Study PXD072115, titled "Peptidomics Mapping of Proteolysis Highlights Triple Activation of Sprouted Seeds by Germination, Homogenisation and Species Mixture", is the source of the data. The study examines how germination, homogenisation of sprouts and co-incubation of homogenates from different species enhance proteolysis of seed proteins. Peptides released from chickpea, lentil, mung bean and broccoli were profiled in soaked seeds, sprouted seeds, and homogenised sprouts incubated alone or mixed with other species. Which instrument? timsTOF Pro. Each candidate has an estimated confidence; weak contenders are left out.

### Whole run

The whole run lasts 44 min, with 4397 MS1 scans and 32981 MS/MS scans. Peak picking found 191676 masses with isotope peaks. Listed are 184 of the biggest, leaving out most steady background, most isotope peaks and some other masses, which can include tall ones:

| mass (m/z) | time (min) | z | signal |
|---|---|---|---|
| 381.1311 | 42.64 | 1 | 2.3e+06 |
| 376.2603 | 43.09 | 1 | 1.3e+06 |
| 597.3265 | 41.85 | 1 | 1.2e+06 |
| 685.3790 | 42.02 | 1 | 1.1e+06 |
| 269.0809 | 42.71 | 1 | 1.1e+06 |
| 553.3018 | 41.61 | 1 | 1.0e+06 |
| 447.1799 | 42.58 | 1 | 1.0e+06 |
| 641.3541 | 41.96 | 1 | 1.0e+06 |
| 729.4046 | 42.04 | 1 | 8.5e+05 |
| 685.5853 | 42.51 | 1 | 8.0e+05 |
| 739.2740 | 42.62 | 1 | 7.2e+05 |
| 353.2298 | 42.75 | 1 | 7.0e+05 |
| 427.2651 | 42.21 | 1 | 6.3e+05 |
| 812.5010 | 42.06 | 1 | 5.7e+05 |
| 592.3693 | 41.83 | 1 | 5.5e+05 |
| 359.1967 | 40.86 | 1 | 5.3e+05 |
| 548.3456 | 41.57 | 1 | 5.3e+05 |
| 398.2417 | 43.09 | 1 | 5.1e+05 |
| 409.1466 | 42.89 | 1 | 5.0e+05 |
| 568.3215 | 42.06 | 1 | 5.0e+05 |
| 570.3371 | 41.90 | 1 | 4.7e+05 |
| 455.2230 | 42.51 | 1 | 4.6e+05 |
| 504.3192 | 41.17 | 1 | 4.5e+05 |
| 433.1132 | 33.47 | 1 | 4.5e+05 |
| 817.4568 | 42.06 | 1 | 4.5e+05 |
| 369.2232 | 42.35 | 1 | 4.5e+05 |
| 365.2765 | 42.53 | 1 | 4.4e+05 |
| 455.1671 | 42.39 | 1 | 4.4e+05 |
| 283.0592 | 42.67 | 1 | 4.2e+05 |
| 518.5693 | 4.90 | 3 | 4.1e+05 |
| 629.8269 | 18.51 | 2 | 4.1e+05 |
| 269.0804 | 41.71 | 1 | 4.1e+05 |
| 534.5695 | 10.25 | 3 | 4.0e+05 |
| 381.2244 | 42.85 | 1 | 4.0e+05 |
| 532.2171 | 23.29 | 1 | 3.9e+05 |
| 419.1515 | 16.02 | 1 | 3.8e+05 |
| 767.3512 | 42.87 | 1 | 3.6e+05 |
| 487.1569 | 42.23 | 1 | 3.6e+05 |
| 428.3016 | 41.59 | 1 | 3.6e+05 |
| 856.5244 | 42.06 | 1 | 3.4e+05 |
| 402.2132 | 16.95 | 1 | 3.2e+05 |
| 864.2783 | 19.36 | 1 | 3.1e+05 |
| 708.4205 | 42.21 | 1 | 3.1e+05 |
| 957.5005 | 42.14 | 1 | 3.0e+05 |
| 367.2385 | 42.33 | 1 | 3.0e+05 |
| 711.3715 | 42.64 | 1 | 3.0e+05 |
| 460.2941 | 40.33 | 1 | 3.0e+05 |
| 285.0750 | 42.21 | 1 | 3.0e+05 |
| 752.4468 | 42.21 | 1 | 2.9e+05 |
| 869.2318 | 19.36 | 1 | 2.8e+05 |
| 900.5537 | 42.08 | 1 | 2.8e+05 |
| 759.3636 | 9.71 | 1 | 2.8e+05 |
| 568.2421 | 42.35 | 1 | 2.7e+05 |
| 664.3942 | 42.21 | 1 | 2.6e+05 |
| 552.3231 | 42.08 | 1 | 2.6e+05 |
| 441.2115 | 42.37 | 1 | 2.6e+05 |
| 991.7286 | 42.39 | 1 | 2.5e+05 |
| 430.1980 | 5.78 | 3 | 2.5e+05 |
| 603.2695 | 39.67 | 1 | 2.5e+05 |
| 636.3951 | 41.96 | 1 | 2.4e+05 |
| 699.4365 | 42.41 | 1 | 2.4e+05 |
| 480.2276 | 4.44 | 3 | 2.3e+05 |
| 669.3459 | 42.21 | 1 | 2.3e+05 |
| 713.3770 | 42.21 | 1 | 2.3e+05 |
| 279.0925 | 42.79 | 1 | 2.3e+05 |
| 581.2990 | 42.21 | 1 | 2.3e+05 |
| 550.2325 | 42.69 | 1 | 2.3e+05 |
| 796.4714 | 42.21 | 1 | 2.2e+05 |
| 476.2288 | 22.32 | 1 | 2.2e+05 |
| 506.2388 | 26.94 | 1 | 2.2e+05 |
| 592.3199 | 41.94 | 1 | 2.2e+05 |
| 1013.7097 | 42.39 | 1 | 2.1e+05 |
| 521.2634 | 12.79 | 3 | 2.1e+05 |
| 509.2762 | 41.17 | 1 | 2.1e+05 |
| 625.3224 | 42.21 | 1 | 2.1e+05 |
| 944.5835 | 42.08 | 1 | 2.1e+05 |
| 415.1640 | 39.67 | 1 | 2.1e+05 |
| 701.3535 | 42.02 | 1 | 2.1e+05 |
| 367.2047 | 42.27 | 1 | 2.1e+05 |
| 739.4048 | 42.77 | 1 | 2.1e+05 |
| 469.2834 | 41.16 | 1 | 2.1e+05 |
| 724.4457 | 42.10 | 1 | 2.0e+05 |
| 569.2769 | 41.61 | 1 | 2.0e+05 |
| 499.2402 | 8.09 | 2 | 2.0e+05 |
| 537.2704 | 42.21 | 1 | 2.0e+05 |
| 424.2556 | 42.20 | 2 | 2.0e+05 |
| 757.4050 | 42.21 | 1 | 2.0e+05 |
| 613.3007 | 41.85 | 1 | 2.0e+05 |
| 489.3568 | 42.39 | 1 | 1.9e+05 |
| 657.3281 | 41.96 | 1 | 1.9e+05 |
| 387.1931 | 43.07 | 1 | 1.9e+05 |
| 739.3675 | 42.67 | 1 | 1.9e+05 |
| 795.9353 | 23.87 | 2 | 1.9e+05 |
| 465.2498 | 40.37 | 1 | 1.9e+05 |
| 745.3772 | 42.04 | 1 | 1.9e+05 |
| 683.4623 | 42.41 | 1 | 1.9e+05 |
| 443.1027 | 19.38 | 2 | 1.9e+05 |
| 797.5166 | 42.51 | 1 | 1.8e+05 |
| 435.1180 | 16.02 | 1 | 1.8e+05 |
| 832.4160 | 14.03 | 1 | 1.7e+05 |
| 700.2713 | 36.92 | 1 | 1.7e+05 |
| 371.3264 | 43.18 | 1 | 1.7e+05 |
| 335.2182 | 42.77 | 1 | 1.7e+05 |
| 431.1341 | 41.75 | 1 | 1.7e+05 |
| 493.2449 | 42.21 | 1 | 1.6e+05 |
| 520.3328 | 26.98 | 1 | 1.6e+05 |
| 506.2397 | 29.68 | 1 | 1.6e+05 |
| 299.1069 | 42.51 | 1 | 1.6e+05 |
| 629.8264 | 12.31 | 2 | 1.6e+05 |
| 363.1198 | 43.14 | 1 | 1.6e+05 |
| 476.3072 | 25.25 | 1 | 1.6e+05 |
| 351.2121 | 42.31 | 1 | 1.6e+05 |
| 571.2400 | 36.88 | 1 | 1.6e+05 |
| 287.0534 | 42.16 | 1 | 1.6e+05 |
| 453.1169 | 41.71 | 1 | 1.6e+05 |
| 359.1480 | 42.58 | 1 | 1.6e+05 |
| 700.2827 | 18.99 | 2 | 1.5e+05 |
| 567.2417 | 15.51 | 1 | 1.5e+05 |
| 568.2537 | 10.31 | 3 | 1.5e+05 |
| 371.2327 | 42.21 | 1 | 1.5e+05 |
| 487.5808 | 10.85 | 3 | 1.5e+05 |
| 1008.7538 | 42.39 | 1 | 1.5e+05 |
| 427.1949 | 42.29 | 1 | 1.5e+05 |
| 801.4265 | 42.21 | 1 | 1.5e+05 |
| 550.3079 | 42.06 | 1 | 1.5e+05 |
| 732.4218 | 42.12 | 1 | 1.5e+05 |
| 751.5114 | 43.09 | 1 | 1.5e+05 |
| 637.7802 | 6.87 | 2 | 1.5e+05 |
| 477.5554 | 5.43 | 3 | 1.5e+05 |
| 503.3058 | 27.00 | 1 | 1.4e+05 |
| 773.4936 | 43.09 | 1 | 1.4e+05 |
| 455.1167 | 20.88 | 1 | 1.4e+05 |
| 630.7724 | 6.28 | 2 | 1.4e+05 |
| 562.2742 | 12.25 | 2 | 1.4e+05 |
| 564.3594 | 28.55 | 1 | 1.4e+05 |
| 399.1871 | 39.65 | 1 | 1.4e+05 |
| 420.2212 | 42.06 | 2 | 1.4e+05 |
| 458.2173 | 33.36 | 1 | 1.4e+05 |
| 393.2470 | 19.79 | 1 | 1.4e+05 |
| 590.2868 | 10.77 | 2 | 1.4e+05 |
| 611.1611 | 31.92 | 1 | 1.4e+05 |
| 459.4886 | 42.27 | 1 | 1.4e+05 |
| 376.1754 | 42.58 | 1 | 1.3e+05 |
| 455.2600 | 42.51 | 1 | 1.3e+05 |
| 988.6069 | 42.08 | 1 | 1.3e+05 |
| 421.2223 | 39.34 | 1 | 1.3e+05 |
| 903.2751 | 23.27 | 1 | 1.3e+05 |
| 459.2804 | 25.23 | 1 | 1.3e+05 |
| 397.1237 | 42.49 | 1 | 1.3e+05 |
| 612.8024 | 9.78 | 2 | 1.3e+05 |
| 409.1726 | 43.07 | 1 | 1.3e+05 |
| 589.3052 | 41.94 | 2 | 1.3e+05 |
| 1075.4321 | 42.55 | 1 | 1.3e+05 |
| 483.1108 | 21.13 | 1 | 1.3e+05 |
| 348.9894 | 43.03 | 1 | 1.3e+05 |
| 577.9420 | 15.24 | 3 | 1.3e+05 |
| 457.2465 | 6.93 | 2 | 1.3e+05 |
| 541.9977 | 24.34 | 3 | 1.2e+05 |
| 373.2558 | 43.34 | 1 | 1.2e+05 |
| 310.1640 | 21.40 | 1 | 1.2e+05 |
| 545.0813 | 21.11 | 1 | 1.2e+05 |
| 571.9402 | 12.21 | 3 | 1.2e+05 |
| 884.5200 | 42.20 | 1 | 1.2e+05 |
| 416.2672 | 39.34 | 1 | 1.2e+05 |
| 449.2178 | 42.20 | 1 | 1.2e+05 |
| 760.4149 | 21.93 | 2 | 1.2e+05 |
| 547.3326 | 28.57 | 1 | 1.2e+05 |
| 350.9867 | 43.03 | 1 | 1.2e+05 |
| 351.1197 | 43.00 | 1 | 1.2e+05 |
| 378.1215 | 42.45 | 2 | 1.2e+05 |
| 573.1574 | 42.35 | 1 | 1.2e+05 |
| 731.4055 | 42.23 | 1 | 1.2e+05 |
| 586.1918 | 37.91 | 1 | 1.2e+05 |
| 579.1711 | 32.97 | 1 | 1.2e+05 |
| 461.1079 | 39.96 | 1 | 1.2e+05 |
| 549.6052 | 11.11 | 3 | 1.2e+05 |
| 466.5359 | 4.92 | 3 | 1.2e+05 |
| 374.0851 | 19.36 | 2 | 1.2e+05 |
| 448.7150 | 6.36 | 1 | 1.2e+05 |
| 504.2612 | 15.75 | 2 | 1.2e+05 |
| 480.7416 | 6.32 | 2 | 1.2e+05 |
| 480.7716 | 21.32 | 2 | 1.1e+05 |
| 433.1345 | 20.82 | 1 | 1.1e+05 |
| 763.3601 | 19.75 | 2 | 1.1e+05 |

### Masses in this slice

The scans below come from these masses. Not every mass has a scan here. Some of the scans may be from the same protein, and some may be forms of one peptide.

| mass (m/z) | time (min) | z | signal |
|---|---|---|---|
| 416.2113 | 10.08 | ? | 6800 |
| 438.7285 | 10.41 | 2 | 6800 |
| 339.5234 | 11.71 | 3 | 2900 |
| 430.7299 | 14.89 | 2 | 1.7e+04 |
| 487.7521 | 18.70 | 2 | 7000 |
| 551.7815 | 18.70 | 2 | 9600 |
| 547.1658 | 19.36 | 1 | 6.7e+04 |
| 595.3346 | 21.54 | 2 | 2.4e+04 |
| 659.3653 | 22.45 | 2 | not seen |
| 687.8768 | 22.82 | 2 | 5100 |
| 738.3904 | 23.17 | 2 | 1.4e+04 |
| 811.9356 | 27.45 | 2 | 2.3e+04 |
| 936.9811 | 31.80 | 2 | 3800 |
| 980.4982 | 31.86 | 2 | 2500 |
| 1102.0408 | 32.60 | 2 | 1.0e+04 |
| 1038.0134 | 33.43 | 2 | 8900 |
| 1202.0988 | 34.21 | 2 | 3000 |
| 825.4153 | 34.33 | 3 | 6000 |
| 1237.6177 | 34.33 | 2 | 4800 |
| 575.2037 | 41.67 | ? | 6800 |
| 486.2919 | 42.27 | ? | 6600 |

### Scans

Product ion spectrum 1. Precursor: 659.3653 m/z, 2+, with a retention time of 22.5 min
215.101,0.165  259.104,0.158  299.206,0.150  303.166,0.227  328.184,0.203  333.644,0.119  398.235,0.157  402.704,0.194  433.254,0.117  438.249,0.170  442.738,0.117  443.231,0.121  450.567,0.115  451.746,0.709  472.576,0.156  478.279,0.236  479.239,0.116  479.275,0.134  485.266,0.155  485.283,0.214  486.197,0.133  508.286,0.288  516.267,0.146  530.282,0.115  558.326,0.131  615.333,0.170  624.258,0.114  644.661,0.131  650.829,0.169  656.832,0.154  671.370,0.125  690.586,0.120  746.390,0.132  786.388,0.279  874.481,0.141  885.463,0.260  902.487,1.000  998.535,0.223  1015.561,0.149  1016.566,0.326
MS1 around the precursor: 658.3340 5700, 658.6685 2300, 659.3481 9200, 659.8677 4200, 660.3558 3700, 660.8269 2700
Matched peaks: 303.166 y3, 478.279 b4, 746.390 b7, 902.487 b9, 451.746 b9(2+), 1015.561 b10, 508.286 b10(2+), 671.370 b6-H2O, 786.388 b8-NH3, 885.463 b9-NH3, 442.738 b9-H2O(2+), 443.231 b9-NH3(2+), 998.535 b10-NH3
Call: QVLHPNGGVIVNA
Assignment confidence: 0.85
Protein: NADPH-dependent aldehyde reductase 1, chloroplastic-like (LOC101505375, A0A1S2YP40)

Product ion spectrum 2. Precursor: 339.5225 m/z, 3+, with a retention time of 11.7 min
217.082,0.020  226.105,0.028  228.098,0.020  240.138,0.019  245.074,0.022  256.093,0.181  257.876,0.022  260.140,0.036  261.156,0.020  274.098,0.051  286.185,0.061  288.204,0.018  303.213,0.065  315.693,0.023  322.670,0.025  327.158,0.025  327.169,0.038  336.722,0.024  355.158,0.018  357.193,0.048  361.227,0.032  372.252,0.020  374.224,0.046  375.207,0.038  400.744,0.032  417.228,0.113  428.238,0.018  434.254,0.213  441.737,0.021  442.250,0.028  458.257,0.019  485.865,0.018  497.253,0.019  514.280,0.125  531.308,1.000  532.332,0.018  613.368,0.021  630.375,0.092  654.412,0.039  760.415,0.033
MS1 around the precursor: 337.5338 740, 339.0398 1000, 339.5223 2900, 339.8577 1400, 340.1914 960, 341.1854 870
Matched peaks: 303.213 y2, 434.254 y3, 531.308 y4, 630.375 y5, 315.693 y5(2+), 286.185 y2-NH3, 417.228 y3-NH3, 514.280 y4-NH3, 217.082 int SE, 357.193 int PMK
Call: LGSEVPMKR
Assignment confidence: 0.99
Protein: NADPH-dependent aldehyde reductase 1, chloroplastic-like (LOC101505375, A0A1S2YP40)

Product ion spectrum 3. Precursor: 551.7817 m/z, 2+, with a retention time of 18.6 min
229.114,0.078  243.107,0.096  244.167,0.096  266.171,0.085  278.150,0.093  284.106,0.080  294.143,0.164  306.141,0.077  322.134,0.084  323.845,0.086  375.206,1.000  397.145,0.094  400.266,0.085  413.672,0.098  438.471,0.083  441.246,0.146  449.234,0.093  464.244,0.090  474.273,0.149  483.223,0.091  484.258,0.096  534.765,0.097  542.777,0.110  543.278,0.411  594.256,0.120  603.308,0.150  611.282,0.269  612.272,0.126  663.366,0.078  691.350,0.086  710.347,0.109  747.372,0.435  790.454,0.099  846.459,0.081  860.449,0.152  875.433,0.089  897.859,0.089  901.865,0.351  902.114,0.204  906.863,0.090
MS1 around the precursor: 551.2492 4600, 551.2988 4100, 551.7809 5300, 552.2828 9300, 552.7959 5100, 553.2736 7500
Matched peaks: 278.150 y2, 375.206 y3, 474.273 y4, 603.308 y5, 747.372 y7, 860.449 y8, 243.107 b2, 483.223 b5-NH3, 611.282 b6-H2O, 612.272 b6-NH3, 710.347 b7-H2O, 542.777 parent-H2O(2+), 543.278 parent-NH3(2+)
Call: QNLGSEVPMK
Assignment confidence: 0.99
Protein: NADPH-dependent aldehyde reductase 1, chloroplastic-like (LOC101505375, A0A1S2YP40)

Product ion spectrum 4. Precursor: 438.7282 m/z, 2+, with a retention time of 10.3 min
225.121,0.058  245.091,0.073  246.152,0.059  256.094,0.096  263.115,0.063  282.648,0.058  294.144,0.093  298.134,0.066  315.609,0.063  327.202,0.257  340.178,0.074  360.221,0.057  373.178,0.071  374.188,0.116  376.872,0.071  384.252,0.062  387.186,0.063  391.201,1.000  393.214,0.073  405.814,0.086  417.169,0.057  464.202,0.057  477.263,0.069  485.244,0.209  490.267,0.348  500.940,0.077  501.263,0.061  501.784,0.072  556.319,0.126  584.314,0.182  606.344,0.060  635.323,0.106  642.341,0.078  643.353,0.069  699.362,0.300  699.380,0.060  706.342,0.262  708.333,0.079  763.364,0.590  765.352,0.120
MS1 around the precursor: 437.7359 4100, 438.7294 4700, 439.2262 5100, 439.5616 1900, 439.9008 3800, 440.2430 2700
Against scan 2, the neutral mass is about 140.10 Da lighter. Moved by the same mass: scan 2's y3 to 294.144 (y2 here), y4 to 391.201 (y3 here), y5 to 490.267 (y4 here).
Matched peaks: 294.144 y2, 391.201 y3, 490.267 y4, 706.342 y6, 763.364 y7, 387.186 b4, 327.202 y3-CH4SO, 642.341 y6-CH4SO, 699.362 y7-CH4SO, 373.178 y7-H2O(2+)
Call: LGSEVPM(+15.99)K
Assignment confidence: 0.99
Protein: NADPH-dependent aldehyde reductase 1, chloroplastic-like (LOC101505375, A0A1S2YP40)

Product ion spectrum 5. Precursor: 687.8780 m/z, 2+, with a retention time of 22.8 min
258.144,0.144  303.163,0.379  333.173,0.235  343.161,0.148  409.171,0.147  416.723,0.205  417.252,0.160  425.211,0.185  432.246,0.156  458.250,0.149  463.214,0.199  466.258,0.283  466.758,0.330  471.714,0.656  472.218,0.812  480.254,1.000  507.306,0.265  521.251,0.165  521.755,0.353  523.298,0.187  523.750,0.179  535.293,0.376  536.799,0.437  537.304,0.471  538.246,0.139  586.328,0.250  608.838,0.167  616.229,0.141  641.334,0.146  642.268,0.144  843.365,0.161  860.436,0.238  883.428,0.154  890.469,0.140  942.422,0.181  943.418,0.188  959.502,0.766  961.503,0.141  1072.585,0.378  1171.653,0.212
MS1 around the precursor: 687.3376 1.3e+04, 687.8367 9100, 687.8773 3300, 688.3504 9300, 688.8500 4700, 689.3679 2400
Compared with scan 1, the neutral mass is about 57.03 Da heavier. The peaks in common include scan 1's y3. Moved by the same mass, divided by the ion's charge: scan 1's b4 to 535.293 (b5 here), b9 to 959.502 (b10 here), b9(2+) to 480.254 (b10(2+) here), b10 to 1072.585 (b11 here), b10(2+) to 536.799 (b11(2+) here).
Matched peaks: 303.163 y3, 535.293 b5, 860.436 b9, 959.502 b10, 480.254 b10(2+), 1072.585 b11, 536.799 b11(2+), 1171.653 b12, 586.328 b12(2+), 425.211 int PNGGV, 537.304 b11(2+) M+1
Call: GQVLHPNGGVIVNA
Assignment confidence: 0.90
Protein: NADPH-dependent aldehyde reductase 1, chloroplastic-like (LOC101505375, A0A1S2YP40)

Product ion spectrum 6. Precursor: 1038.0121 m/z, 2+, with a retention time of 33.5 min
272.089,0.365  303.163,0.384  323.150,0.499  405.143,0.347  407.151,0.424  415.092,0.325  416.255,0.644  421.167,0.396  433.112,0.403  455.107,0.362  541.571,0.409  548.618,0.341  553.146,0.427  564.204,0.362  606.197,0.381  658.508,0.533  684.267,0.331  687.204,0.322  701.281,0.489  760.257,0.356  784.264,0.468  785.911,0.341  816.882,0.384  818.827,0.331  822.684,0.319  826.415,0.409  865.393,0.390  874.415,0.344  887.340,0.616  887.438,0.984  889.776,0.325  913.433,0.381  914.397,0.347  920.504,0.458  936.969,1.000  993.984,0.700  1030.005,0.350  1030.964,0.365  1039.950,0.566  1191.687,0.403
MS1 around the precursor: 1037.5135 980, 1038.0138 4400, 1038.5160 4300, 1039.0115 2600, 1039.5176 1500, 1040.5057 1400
Matched peaks: 303.163 y3, 416.255 y4, 936.969 y18(2+), 701.281 b6, 272.089 b3-H2O
Call: DSSYFTGQVLHPNGGVIVNA
Assignment confidence: 0.25
Protein: NADPH-dependent aldehyde reductase 1, chloroplastic-like (LOC101505375, A0A1S2YP40), if the peptide is right

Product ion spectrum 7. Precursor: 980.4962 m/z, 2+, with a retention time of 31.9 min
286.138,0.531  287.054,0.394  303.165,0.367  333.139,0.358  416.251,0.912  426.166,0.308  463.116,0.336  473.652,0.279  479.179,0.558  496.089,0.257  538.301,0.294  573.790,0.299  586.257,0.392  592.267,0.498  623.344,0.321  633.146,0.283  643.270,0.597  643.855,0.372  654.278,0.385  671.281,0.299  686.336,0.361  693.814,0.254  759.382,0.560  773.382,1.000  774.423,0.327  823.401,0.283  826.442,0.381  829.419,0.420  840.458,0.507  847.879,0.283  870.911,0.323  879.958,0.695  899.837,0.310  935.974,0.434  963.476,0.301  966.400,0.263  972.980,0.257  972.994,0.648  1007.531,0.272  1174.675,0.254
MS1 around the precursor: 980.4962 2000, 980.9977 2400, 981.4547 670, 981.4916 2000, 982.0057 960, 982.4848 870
Matched peaks: 303.165 y3, 416.251 y4, 840.458 y9, 586.257 b5, 643.270 b6, 829.419 b16(2+), 935.974 b18(2+), 286.138 y3-NH3, 538.301 int PNGGVI
Call: SSYFTGQVLHPNGGVIVNA
Assignment confidence: 0.40
Protein: NADPH-dependent aldehyde reductase 1, chloroplastic-like (LOC101505375, A0A1S2YP40), if the peptide is right

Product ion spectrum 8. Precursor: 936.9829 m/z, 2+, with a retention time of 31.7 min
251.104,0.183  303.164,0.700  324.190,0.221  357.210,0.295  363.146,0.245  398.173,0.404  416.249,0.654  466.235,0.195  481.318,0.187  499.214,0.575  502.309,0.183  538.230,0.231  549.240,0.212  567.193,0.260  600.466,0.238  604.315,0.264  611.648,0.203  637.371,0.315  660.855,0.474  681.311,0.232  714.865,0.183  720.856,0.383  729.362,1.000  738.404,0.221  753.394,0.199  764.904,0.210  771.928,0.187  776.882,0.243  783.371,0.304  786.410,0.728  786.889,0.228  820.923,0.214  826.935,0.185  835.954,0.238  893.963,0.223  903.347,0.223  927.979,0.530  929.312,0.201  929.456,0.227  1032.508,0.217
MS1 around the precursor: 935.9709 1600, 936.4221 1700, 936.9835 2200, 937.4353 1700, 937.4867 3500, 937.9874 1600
Matched peaks: 303.164 y3, 416.249 y4, 738.404 y15(2+), 251.104 b2, 398.173 b3, 499.214 b4, 783.371 b7, 729.362 b14(2+), 538.230 b5-H2O, 720.856 b14-NH3(2+), 826.935 b16-NH3(2+), 927.979 parent-H2O(2+)
Call: SYFTGQVLHPNGGVIVNA
Assignment confidence: 0.75
Protein: NADPH-dependent aldehyde reductase 1, chloroplastic-like (LOC101505375, A0A1S2YP40), if the peptide is right

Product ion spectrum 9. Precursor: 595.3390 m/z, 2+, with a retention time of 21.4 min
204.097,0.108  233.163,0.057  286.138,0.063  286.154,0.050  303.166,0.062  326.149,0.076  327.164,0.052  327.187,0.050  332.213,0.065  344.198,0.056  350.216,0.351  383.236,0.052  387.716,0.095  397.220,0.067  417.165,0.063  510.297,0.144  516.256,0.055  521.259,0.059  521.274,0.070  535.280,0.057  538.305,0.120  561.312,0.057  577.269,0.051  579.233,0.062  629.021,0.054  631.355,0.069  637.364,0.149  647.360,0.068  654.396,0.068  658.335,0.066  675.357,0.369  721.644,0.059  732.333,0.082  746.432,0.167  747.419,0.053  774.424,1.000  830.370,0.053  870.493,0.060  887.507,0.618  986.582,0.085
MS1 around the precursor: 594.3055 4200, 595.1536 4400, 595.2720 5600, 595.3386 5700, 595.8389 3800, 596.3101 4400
Compared with scan 1, this peptide measures about 128.05 Da lighter. Recurring here: that scan's y3. Moved by the same mass, divided by the ion's charge: scan 1's b9 to 774.424 (b8 here), b9(2+) to 387.716 (b8(2+) here), b10 to 887.507 (b9 here).
Matched peaks: 204.097 y2, 303.166 y3, 350.216 b3, 561.312 b5, 675.357 b7, 774.424 b8, 387.716 b8(2+), 887.507 b9, 986.582 b10, 286.138 y3-NH3, 658.335 b7-NH3, 647.360 a7, 746.432 a8
Call: VLHPNGGVIVNA
Assignment confidence: 0.99
Protein: NADPH-dependent aldehyde reductase 1, chloroplastic-like (LOC101505375, A0A1S2YP40)

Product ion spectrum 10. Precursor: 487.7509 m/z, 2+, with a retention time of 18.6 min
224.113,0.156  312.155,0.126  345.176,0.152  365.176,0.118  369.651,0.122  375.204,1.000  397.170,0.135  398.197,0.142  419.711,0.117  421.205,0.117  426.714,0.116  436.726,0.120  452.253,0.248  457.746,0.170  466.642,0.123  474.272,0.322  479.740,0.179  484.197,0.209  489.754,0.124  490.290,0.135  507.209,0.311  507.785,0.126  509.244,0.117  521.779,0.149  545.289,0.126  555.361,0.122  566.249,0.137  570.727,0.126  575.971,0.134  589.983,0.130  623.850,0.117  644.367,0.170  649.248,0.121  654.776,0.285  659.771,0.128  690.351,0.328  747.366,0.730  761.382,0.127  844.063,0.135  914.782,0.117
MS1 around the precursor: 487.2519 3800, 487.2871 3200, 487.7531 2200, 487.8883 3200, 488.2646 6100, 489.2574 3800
Compared with scan 3, this peptide measures about 128.06 Da lighter. Recurring here: that scan's y3, y4 and y7.
Matched peaks: 375.204 y3, 474.272 y4, 690.351 y6, 747.366 y7, 484.197 b5-NH3
Call: NLGSEVPMK
Assignment confidence: 0.99
Protein: NADPH-dependent aldehyde reductase 1, chloroplastic-like (LOC101505375, A0A1S2YP40)

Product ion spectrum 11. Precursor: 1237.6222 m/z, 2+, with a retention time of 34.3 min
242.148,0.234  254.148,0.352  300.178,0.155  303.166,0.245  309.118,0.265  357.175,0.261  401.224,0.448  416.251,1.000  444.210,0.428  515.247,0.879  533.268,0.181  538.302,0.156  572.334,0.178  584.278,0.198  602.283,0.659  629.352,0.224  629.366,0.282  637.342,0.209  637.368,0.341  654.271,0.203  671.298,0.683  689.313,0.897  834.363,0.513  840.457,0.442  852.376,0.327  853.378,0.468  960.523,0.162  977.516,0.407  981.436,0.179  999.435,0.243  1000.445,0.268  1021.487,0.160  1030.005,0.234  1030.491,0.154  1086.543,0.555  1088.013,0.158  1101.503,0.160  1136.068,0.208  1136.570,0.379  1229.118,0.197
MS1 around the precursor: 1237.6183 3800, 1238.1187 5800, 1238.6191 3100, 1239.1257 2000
Relative to scan 5, the neutral mass is about 1099.49 Da heavier. The peaks in common include scan 5's y3. Moved by the same mass, divided by the ion's charge: scan 5's b10(2+) to 1030.005 (b20(2+) here), b11(2+) to 1086.543 (b21(2+) here), b12(2+) to 1136.068 (b22(2+) here).
Matched peaks: 303.166 y3, 416.251 y4, 572.334 y6, 629.366 y7, 840.457 y9, 977.516 y10, 515.247 b5, 602.283 b6, 689.313 b7, 852.376 b8, 999.435 b9, 1030.005 b20(2+), 1086.543 b21(2+), 1136.068 b22(2+), 254.148 b3-H2O, 584.278 b6-H2O, 671.298 b7-H2O, 834.363 b8-H2O, 981.436 b9-H2O, 1021.487 b20-NH3(2+), 1229.118 parent-NH3(2+), 242.148 int LQ, 357.175 int LQD, 444.210 int SLQD, 538.302 int PNGGVI, 1000.445 b9 M+1, 1136.570 b22(2+) M+1
Call: ASLQDSSYFTGQVLHPNGGVIVNA
Assignment confidence: 0.99
Protein: NADPH-dependent aldehyde reductase 1, chloroplastic-like (LOC101505375, A0A1S2YP40)

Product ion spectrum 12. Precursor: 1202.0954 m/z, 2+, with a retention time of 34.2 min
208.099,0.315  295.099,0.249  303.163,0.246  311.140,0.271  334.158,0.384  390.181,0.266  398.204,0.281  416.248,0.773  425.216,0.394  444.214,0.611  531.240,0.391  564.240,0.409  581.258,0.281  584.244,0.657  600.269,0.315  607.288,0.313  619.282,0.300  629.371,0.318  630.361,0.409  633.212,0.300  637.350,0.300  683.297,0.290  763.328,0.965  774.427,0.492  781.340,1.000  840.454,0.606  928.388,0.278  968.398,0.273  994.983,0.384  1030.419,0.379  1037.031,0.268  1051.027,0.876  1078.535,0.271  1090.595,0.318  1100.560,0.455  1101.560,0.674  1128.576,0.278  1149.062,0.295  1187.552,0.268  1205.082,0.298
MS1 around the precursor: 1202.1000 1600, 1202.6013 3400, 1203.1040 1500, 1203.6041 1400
Compared with scan 11, the neutral mass is about 71.05 Da lighter. Recurring here: that scan's y3, y4, y7 and y9. Shifted by that mass, divided by the ion's charge: scan 11's b6 to 531.240 (b5 here), b8 to 781.340 (b7 here), b9 to 928.388 (b8 here), b21(2+) to 1051.027 (b20(2+) here), b22(2+) to 1100.560 (b21(2+) here).
Matched peaks: 303.163 y3, 416.248 y4, 629.371 y7, 840.454 y9, 1090.595 y11, 444.214 b4, 531.240 b5, 781.340 b7, 928.388 b8, 1051.027 b20(2+), 1100.560 b21(2+), 600.269 b6-H2O, 763.328 b7-H2O, 1149.062 b22-NH3(2+), 311.140 int YF, 425.216 int PNGGV
Call: SLQDSSYFTGQVLHPNGGVIVNA
Assignment confidence: 0.90
Protein: NADPH-dependent aldehyde reductase 1, chloroplastic-like (LOC101505375, A0A1S2YP40)

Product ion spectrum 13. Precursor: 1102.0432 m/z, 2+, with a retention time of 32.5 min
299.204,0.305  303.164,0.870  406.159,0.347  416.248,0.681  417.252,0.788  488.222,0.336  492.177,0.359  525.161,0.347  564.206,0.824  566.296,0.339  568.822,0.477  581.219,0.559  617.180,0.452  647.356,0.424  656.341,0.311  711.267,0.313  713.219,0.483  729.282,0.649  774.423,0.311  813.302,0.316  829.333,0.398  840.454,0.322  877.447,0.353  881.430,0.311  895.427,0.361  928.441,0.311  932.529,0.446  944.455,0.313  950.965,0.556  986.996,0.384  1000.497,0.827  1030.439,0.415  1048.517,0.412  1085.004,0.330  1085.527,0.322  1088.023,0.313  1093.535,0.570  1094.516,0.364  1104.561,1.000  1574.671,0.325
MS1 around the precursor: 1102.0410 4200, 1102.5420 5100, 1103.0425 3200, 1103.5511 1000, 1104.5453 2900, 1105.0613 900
Compared with scan 12, the neutral mass is about 200.10 Da lighter. Shared peaks include scan 12's y3, y4 and y9. Moved by the same mass, divided by the ion's charge: that scan's b20(2+) to 950.965 (b18(2+) here), b21(2+) to 1000.497 (b19(2+) here).
Matched peaks: 303.164 y3, 416.248 y4, 840.454 y9, 581.219 b5, 829.333 b7, 950.965 b18(2+), 1000.497 b19(2+), 711.267 b6-NH3, 1048.517 b20-H2O(2+), 1093.535 parent-NH3(2+)
Call: QDSSYFTGQVLHPNGGVIVNA
Assignment confidence: 0.85
Protein: NADPH-dependent aldehyde reductase 1, chloroplastic-like (LOC101505375, A0A1S2YP40)

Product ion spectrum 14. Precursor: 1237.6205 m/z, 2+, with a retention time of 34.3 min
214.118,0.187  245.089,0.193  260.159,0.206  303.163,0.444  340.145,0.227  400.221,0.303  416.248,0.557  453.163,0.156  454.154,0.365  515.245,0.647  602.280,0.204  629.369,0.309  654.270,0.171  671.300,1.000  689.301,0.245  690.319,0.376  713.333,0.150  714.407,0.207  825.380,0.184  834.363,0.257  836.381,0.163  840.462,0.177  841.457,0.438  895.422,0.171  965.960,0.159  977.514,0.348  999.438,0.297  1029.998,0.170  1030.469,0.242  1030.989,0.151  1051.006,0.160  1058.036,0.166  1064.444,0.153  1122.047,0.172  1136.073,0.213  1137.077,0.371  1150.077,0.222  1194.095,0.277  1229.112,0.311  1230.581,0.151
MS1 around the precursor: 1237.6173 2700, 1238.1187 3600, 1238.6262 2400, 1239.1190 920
The same precursor as scan 11 and at about the same time. Shared peaks include that scan's b9, b20(2+), b22(2+), y3, y4, y7, y9 and y10.
Matched peaks: 303.163 y3, 416.248 y4, 629.369 y7, 840.462 y9, 977.514 y10, 400.221 b4, 515.245 b5, 602.280 b6, 689.301 b7, 999.438 b9, 1029.998 b20(2+), 1136.073 b22(2+), 1150.077 y22-NH3(2+), 671.300 b7-H2O, 834.363 b8-H2O, 1229.112 parent-NH3(2+), 214.118 int VN, 453.163 int DSSY
Call: ASLQDSSYFTGQVLHPNGGVIVNA
Assignment confidence: 0.90
Protein: NADPH-dependent aldehyde reductase 1, chloroplastic-like (LOC101505375, A0A1S2YP40)

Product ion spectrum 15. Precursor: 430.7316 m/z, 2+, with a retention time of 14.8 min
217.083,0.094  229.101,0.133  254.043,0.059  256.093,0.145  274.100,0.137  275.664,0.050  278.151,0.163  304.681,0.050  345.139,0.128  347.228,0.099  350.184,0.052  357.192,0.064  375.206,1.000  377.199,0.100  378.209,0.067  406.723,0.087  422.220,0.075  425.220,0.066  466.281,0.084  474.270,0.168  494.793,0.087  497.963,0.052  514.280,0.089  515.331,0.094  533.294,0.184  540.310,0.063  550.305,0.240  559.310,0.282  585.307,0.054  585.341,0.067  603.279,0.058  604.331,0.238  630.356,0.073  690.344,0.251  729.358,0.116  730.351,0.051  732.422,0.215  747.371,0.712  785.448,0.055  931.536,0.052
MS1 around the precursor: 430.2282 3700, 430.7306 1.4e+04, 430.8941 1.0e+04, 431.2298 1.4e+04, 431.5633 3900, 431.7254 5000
Compared with scan 4, this peptide measures about 15.99 Da lighter. Shifted by that mass: scan 4's y2 to 278.151, y3 to 375.206, y4 to 474.270, y6 to 690.344, y7 to 747.371.
Matched peaks: 278.151 y2, 375.206 y3, 474.270 y4, 690.344 y6, 747.371 y7, 357.192 y3-H2O, 585.307 y5-H2O, 729.358 y7-H2O, 422.220 parent-NH3(2+), 217.083 int SE, 229.101 int PM, 256.093 int GSE-H2O, 274.100 int GSE
Call: LGSEVPMK
Assignment confidence: 0.99
Protein: NADPH-dependent aldehyde reductase 1, chloroplastic-like (LOC101505375, A0A1S2YP40)

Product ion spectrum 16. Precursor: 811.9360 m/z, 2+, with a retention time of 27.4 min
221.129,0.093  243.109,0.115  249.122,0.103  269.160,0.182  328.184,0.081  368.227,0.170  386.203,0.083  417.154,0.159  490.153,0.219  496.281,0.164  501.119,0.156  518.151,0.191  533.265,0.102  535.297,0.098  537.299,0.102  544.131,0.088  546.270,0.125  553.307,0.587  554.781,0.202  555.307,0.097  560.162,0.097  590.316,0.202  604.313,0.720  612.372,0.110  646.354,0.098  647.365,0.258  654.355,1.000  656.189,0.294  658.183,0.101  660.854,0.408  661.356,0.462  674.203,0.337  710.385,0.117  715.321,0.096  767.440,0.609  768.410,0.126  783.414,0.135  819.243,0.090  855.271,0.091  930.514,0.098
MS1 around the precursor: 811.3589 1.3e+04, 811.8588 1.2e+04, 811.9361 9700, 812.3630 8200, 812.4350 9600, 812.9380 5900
Against scan 5, the neutral mass is about 248.12 Da heavier. Moved by the same mass, divided by the ion's charge: scan 5's b5 to 783.414 (b7 here), b10(2+) to 604.313 (b12(2+) here), b11(2+) to 660.854 (b13(2+) here), b12(2+) to 710.385 (b14(2+) here).
Matched peaks: 249.122 b2, 533.265 b5, 646.354 b6, 783.414 b7, 554.781 b11(2+), 604.313 b12(2+), 660.854 b13(2+), 710.385 b14(2+), 555.307 y6-NH3, 546.270 b11-NH3(2+), 221.129 a2, 386.203 int TGQV, 661.356 b13(2+) M+1
Call: FTGQVLHPNGGVIVNA
Assignment confidence: 0.99
Protein: NADPH-dependent aldehyde reductase 1, chloroplastic-like (LOC101505375, A0A1S2YP40)

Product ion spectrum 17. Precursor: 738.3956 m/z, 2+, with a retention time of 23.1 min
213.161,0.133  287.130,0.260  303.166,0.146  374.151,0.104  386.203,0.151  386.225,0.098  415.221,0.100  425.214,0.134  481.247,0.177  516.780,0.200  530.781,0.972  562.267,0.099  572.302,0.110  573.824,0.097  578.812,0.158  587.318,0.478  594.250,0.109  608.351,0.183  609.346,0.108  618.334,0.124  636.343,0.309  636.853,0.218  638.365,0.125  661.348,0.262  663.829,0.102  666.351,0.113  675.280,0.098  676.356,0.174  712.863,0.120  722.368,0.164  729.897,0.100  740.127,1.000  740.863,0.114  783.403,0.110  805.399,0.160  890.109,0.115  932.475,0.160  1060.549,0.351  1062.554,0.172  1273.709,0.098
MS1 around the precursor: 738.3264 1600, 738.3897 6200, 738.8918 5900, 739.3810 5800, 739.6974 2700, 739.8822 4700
Against scan 5, this peptide measures about 101.04 Da heavier. The peaks in common include scan 5's y3. Moved by the same mass, divided by the ion's charge: that scan's b5 to 636.343 (b6 here), b10 to 1060.549 (b11 here), b10(2+) to 530.781 (b11(2+) here), b11(2+) to 587.318 (b12(2+) here), b12(2+) to 636.853 (b13(2+) here).
Matched peaks: 303.166 y3, 287.130 b3, 386.203 b4, 636.343 b6, 481.247 b10(2+), 1060.549 b11, 530.781 b11(2+), 587.318 b12(2+), 636.853 b13(2+), 618.334 b6-H2O, 415.221 b8-H2O(2+), 578.812 b12-NH3(2+), 608.351 a6, 729.897 parent-NH3(2+), 213.161 int VL, 425.214 int PNGGV
Call: TGQVLHPNGGVIVNA
Assignment confidence: 0.90
Protein: NADPH-dependent aldehyde reductase 1, chloroplastic-like (LOC101505375, A0A1S2YP40)

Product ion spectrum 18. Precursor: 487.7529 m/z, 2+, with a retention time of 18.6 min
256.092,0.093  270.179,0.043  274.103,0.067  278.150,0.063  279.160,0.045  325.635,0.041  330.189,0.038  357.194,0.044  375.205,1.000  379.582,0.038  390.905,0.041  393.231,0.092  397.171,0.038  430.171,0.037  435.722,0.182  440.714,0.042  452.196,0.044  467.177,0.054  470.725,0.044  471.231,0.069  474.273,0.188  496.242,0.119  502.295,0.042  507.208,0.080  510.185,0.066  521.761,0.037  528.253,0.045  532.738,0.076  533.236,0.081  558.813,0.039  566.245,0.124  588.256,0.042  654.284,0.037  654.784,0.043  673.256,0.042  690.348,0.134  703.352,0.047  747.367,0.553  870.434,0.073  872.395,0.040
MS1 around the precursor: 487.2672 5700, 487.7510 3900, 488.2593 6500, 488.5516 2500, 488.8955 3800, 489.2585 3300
Same precursor as scan 10 and at about the same time. The peaks in common include scan 10's y3, y4, y6 and y7.
Matched peaks: 278.150 y2, 375.205 y3, 474.273 y4, 690.348 y6, 747.367 y7, 357.194 y3-H2O, 256.092 int GSE-H2O, 274.103 int GSE
Call: NLGSEVPMK
Assignment confidence: 0.99
Protein: NADPH-dependent aldehyde reductase 1, chloroplastic-like (LOC101505375, A0A1S2YP40)

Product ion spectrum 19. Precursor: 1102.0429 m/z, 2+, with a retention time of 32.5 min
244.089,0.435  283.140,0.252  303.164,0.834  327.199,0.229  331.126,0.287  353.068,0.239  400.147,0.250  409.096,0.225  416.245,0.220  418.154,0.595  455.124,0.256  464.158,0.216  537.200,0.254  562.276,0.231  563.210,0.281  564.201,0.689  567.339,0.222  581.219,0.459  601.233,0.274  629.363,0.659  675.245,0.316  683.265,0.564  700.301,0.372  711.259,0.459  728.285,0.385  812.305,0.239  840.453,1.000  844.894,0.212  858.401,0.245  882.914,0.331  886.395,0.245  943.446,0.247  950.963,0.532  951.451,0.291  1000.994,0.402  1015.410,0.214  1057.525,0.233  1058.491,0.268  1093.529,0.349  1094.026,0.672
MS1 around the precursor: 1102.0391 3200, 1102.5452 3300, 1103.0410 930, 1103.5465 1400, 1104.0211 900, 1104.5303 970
The same precursor as scan 13 and at about the same time. Shared peaks include that scan's b5, b18(2+), y3, y4 and y9.
Matched peaks: 303.164 y3, 416.245 y4, 629.363 y7, 840.453 y9, 244.089 b2, 331.126 b3, 418.154 b4, 581.219 b5, 728.285 b6, 844.894 b16(2+), 950.963 b18(2+), 1057.525 b20(2+), 400.147 b4-H2O, 563.210 b5-H2O, 564.201 b5-NH3, 711.259 b6-NH3, 812.305 b7-NH3, 1093.529 parent-NH3(2+), 327.199 int IVN, 1094.026 parent-NH3(2+) M+1
Call: QDSSYFTGQVLHPNGGVIVNA
Assignment confidence: 0.98
Protein: NADPH-dependent aldehyde reductase 1, chloroplastic-like (LOC101505375, A0A1S2YP40)

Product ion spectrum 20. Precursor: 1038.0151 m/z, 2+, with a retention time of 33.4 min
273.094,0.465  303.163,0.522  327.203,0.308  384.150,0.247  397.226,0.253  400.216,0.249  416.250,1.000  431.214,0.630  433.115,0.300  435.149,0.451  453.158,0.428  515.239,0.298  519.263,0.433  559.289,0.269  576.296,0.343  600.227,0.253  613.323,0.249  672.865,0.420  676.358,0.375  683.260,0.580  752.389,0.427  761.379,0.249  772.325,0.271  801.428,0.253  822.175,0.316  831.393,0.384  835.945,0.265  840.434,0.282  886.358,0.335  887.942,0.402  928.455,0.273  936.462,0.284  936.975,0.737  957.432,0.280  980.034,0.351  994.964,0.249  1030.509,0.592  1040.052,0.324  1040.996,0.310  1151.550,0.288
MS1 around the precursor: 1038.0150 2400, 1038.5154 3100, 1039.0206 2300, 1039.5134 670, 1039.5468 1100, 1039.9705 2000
Relative to scan 19, this peptide measures about 128.06 Da lighter. Recurring here: that scan's y3 and y4. Moved by the same mass: scan 19's b5 to 453.158 (b4 here), b6 to 600.227 (b5 here).
Matched peaks: 303.163 y3, 416.250 y4, 936.975 y18(2+), 453.158 b4, 600.227 b5, 886.358 b8, 936.462 b18(2+), 928.455 y18-NH3(2+), 435.149 b4-H2O, 683.260 b6-H2O, 772.325 b15-NH3(2+), 327.203 int IVN
Call: DSSYFTGQVLHPNGGVIVNA
Assignment confidence: 0.90
Protein: NADPH-dependent aldehyde reductase 1, chloroplastic-like (LOC101505375, A0A1S2YP40)

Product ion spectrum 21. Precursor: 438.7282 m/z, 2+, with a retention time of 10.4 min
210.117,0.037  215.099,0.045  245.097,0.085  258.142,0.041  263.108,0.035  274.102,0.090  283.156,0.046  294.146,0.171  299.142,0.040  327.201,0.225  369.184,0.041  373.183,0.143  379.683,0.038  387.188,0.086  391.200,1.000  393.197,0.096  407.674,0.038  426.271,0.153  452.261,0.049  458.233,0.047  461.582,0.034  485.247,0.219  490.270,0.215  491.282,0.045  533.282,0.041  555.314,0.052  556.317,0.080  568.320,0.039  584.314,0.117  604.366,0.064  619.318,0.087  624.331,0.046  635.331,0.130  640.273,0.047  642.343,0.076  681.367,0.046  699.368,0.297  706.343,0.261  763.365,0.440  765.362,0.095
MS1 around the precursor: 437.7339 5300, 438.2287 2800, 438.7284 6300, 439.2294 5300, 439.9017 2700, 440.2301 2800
Same precursor as scan 4 and at about the same time. Recurring here: that scan's b4, y2, y3, y4, y6 and y7.
Matched peaks: 294.146 y2, 391.200 y3, 490.270 y4, 619.318 y5, 706.343 y6, 763.365 y7, 258.142 b3, 387.188 b4, 327.201 y3-CH4SO, 426.271 y4-CH4SO, 555.314 y5-CH4SO, 642.343 y6-CH4SO, 699.368 y7-CH4SO, 373.183 y7-H2O(2+), 245.097 int PM(+15.99), 274.102 int GSE
Call: LGSEVPM(+15.99)K
Assignment confidence: 0.99
Protein: NADPH-dependent aldehyde reductase 1, chloroplastic-like (LOC101505375, A0A1S2YP40)

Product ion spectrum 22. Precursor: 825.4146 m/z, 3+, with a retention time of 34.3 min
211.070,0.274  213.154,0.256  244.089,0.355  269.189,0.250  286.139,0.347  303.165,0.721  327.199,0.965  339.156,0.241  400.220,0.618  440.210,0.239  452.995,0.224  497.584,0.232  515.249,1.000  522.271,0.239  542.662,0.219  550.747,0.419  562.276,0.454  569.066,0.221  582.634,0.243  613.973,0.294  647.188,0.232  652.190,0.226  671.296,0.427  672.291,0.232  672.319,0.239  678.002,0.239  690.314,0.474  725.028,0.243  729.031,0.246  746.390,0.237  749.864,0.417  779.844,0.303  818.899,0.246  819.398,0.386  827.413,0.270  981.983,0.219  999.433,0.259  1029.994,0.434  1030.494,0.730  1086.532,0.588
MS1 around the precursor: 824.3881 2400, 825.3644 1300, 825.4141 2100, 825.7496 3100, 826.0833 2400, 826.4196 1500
The same neutral mass as scan 14, in a different charge state and at about the same time. Recurring here: scan 14's b4, b5, b9, b20(2+) and y3.
Matched peaks: 303.165 y3, 400.220 b4, 515.249 b5, 999.433 b9, 1029.994 b20(2+), 1086.532 b21(2+), 286.139 y3-NH3, 671.296 b7-H2O, 672.291 b7-NH3, 819.398 parent-H2O(3+), 327.199 int IVN, 1030.494 b20(2+) M+1
Call: ASLQDSSYFTGQVLHPNGGVIVNA
Assignment confidence: 0.60
Protein: NADPH-dependent aldehyde reductase 1, chloroplastic-like (LOC101505375, A0A1S2YP40), if the peptide is right

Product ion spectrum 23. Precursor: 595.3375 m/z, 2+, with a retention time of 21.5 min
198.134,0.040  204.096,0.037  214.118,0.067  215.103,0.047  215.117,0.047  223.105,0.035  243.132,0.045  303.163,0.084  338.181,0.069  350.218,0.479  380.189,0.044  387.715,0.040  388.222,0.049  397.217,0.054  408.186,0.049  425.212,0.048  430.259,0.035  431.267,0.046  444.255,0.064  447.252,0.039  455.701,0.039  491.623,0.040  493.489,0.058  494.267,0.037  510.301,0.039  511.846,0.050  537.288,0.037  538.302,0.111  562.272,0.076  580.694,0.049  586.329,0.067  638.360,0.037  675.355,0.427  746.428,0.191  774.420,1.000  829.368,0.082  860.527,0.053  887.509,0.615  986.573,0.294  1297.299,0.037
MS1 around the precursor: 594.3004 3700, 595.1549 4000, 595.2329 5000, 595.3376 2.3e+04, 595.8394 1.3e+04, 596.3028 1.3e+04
Same precursor as scan 9 and at about the same time. Shared peaks include that scan's b3, b7, b8, b8(2+), b9, b10, y2 and y3.
Matched peaks: 204.096 y2, 303.163 y3, 350.218 b3, 675.355 b7, 338.181 b7(2+), 774.420 b8, 387.715 b8(2+), 887.509 b9, 444.255 b9(2+), 986.573 b10, 537.288 y11-NH3(2+), 746.428 a8, 586.329 parent-H2O(2+), 214.118 int VN, 425.212 int PNGGV
Call: VLHPNGGVIVNA
Assignment confidence: 0.90
Protein: NADPH-dependent aldehyde reductase 1, chloroplastic-like (LOC101505375, A0A1S2YP40)

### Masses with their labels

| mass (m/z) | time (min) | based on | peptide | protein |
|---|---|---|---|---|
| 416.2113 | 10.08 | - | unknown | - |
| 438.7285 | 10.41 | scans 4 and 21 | LGSEVPM(+15.99)K | NADPH-dependent aldehyde reductase 1, chloroplastic-like (A0A1S2YP40) |
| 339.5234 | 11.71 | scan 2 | LGSEVPMKR | NADPH-dependent aldehyde reductase 1, chloroplastic-like (A0A1S2YP40) |
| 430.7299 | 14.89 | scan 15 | LGSEVPMK | NADPH-dependent aldehyde reductase 1, chloroplastic-like (A0A1S2YP40) |
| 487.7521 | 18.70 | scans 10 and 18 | NLGSEVPMK | NADPH-dependent aldehyde reductase 1, chloroplastic-like (A0A1S2YP40) |
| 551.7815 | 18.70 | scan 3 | QNLGSEVPMK | NADPH-dependent aldehyde reductase 1, chloroplastic-like (A0A1S2YP40) |
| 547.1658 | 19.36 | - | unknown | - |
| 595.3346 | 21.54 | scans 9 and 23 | VLHPNGGVIVNA | NADPH-dependent aldehyde reductase 1, chloroplastic-like (A0A1S2YP40) |
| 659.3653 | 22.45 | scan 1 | QVLHPNGGVIVNA | NADPH-dependent aldehyde reductase 1, chloroplastic-like (A0A1S2YP40) |
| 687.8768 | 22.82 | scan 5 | GQVLHPNGGVIVNA | NADPH-dependent aldehyde reductase 1, chloroplastic-like (A0A1S2YP40) |
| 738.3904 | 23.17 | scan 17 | TGQVLHPNGGVIVNA | NADPH-dependent aldehyde reductase 1, chloroplastic-like (A0A1S2YP40) |
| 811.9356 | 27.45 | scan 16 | FTGQVLHPNGGVIVNA | NADPH-dependent aldehyde reductase 1, chloroplastic-like (A0A1S2YP40) |
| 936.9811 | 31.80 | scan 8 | SYFTGQVLHPNGGVIVNA (uncertain) | NADPH-dependent aldehyde reductase 1, chloroplastic-like (A0A1S2YP40), if the peptide is right |
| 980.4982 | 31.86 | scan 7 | SSYFTGQVLHPNGGVIVNA (only a guess) | NADPH-dependent aldehyde reductase 1, chloroplastic-like (A0A1S2YP40), if the peptide is right |
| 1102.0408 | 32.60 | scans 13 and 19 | QDSSYFTGQVLHPNGGVIVNA | NADPH-dependent aldehyde reductase 1, chloroplastic-like (A0A1S2YP40) |
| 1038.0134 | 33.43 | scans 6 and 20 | DSSYFTGQVLHPNGGVIVNA | NADPH-dependent aldehyde reductase 1, chloroplastic-like (A0A1S2YP40) |
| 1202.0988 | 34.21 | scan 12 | SLQDSSYFTGQVLHPNGGVIVNA | NADPH-dependent aldehyde reductase 1, chloroplastic-like (A0A1S2YP40) |
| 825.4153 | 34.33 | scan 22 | ASLQDSSYFTGQVLHPNGGVIVNA (uncertain) | NADPH-dependent aldehyde reductase 1, chloroplastic-like (A0A1S2YP40), if the peptide is right |
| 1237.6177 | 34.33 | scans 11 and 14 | ASLQDSSYFTGQVLHPNGGVIVNA | NADPH-dependent aldehyde reductase 1, chloroplastic-like (A0A1S2YP40) |
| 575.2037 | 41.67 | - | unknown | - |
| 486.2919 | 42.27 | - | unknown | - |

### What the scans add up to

- Scans 1, 2, 3, 4, 5, 9, 10, 11, 12, 13, 14, 15, 16, 17, 18, 19, 20, 21 and 23: 13 peptides of NADPH-dependent aldehyde reductase 1, chloroplastic-like (LOC101505375, A0A1S2YP40). These scans cover residues 245-255 and 270-293 of its 293 residues. Scans 6, 7, 8 and 22 may belong here too.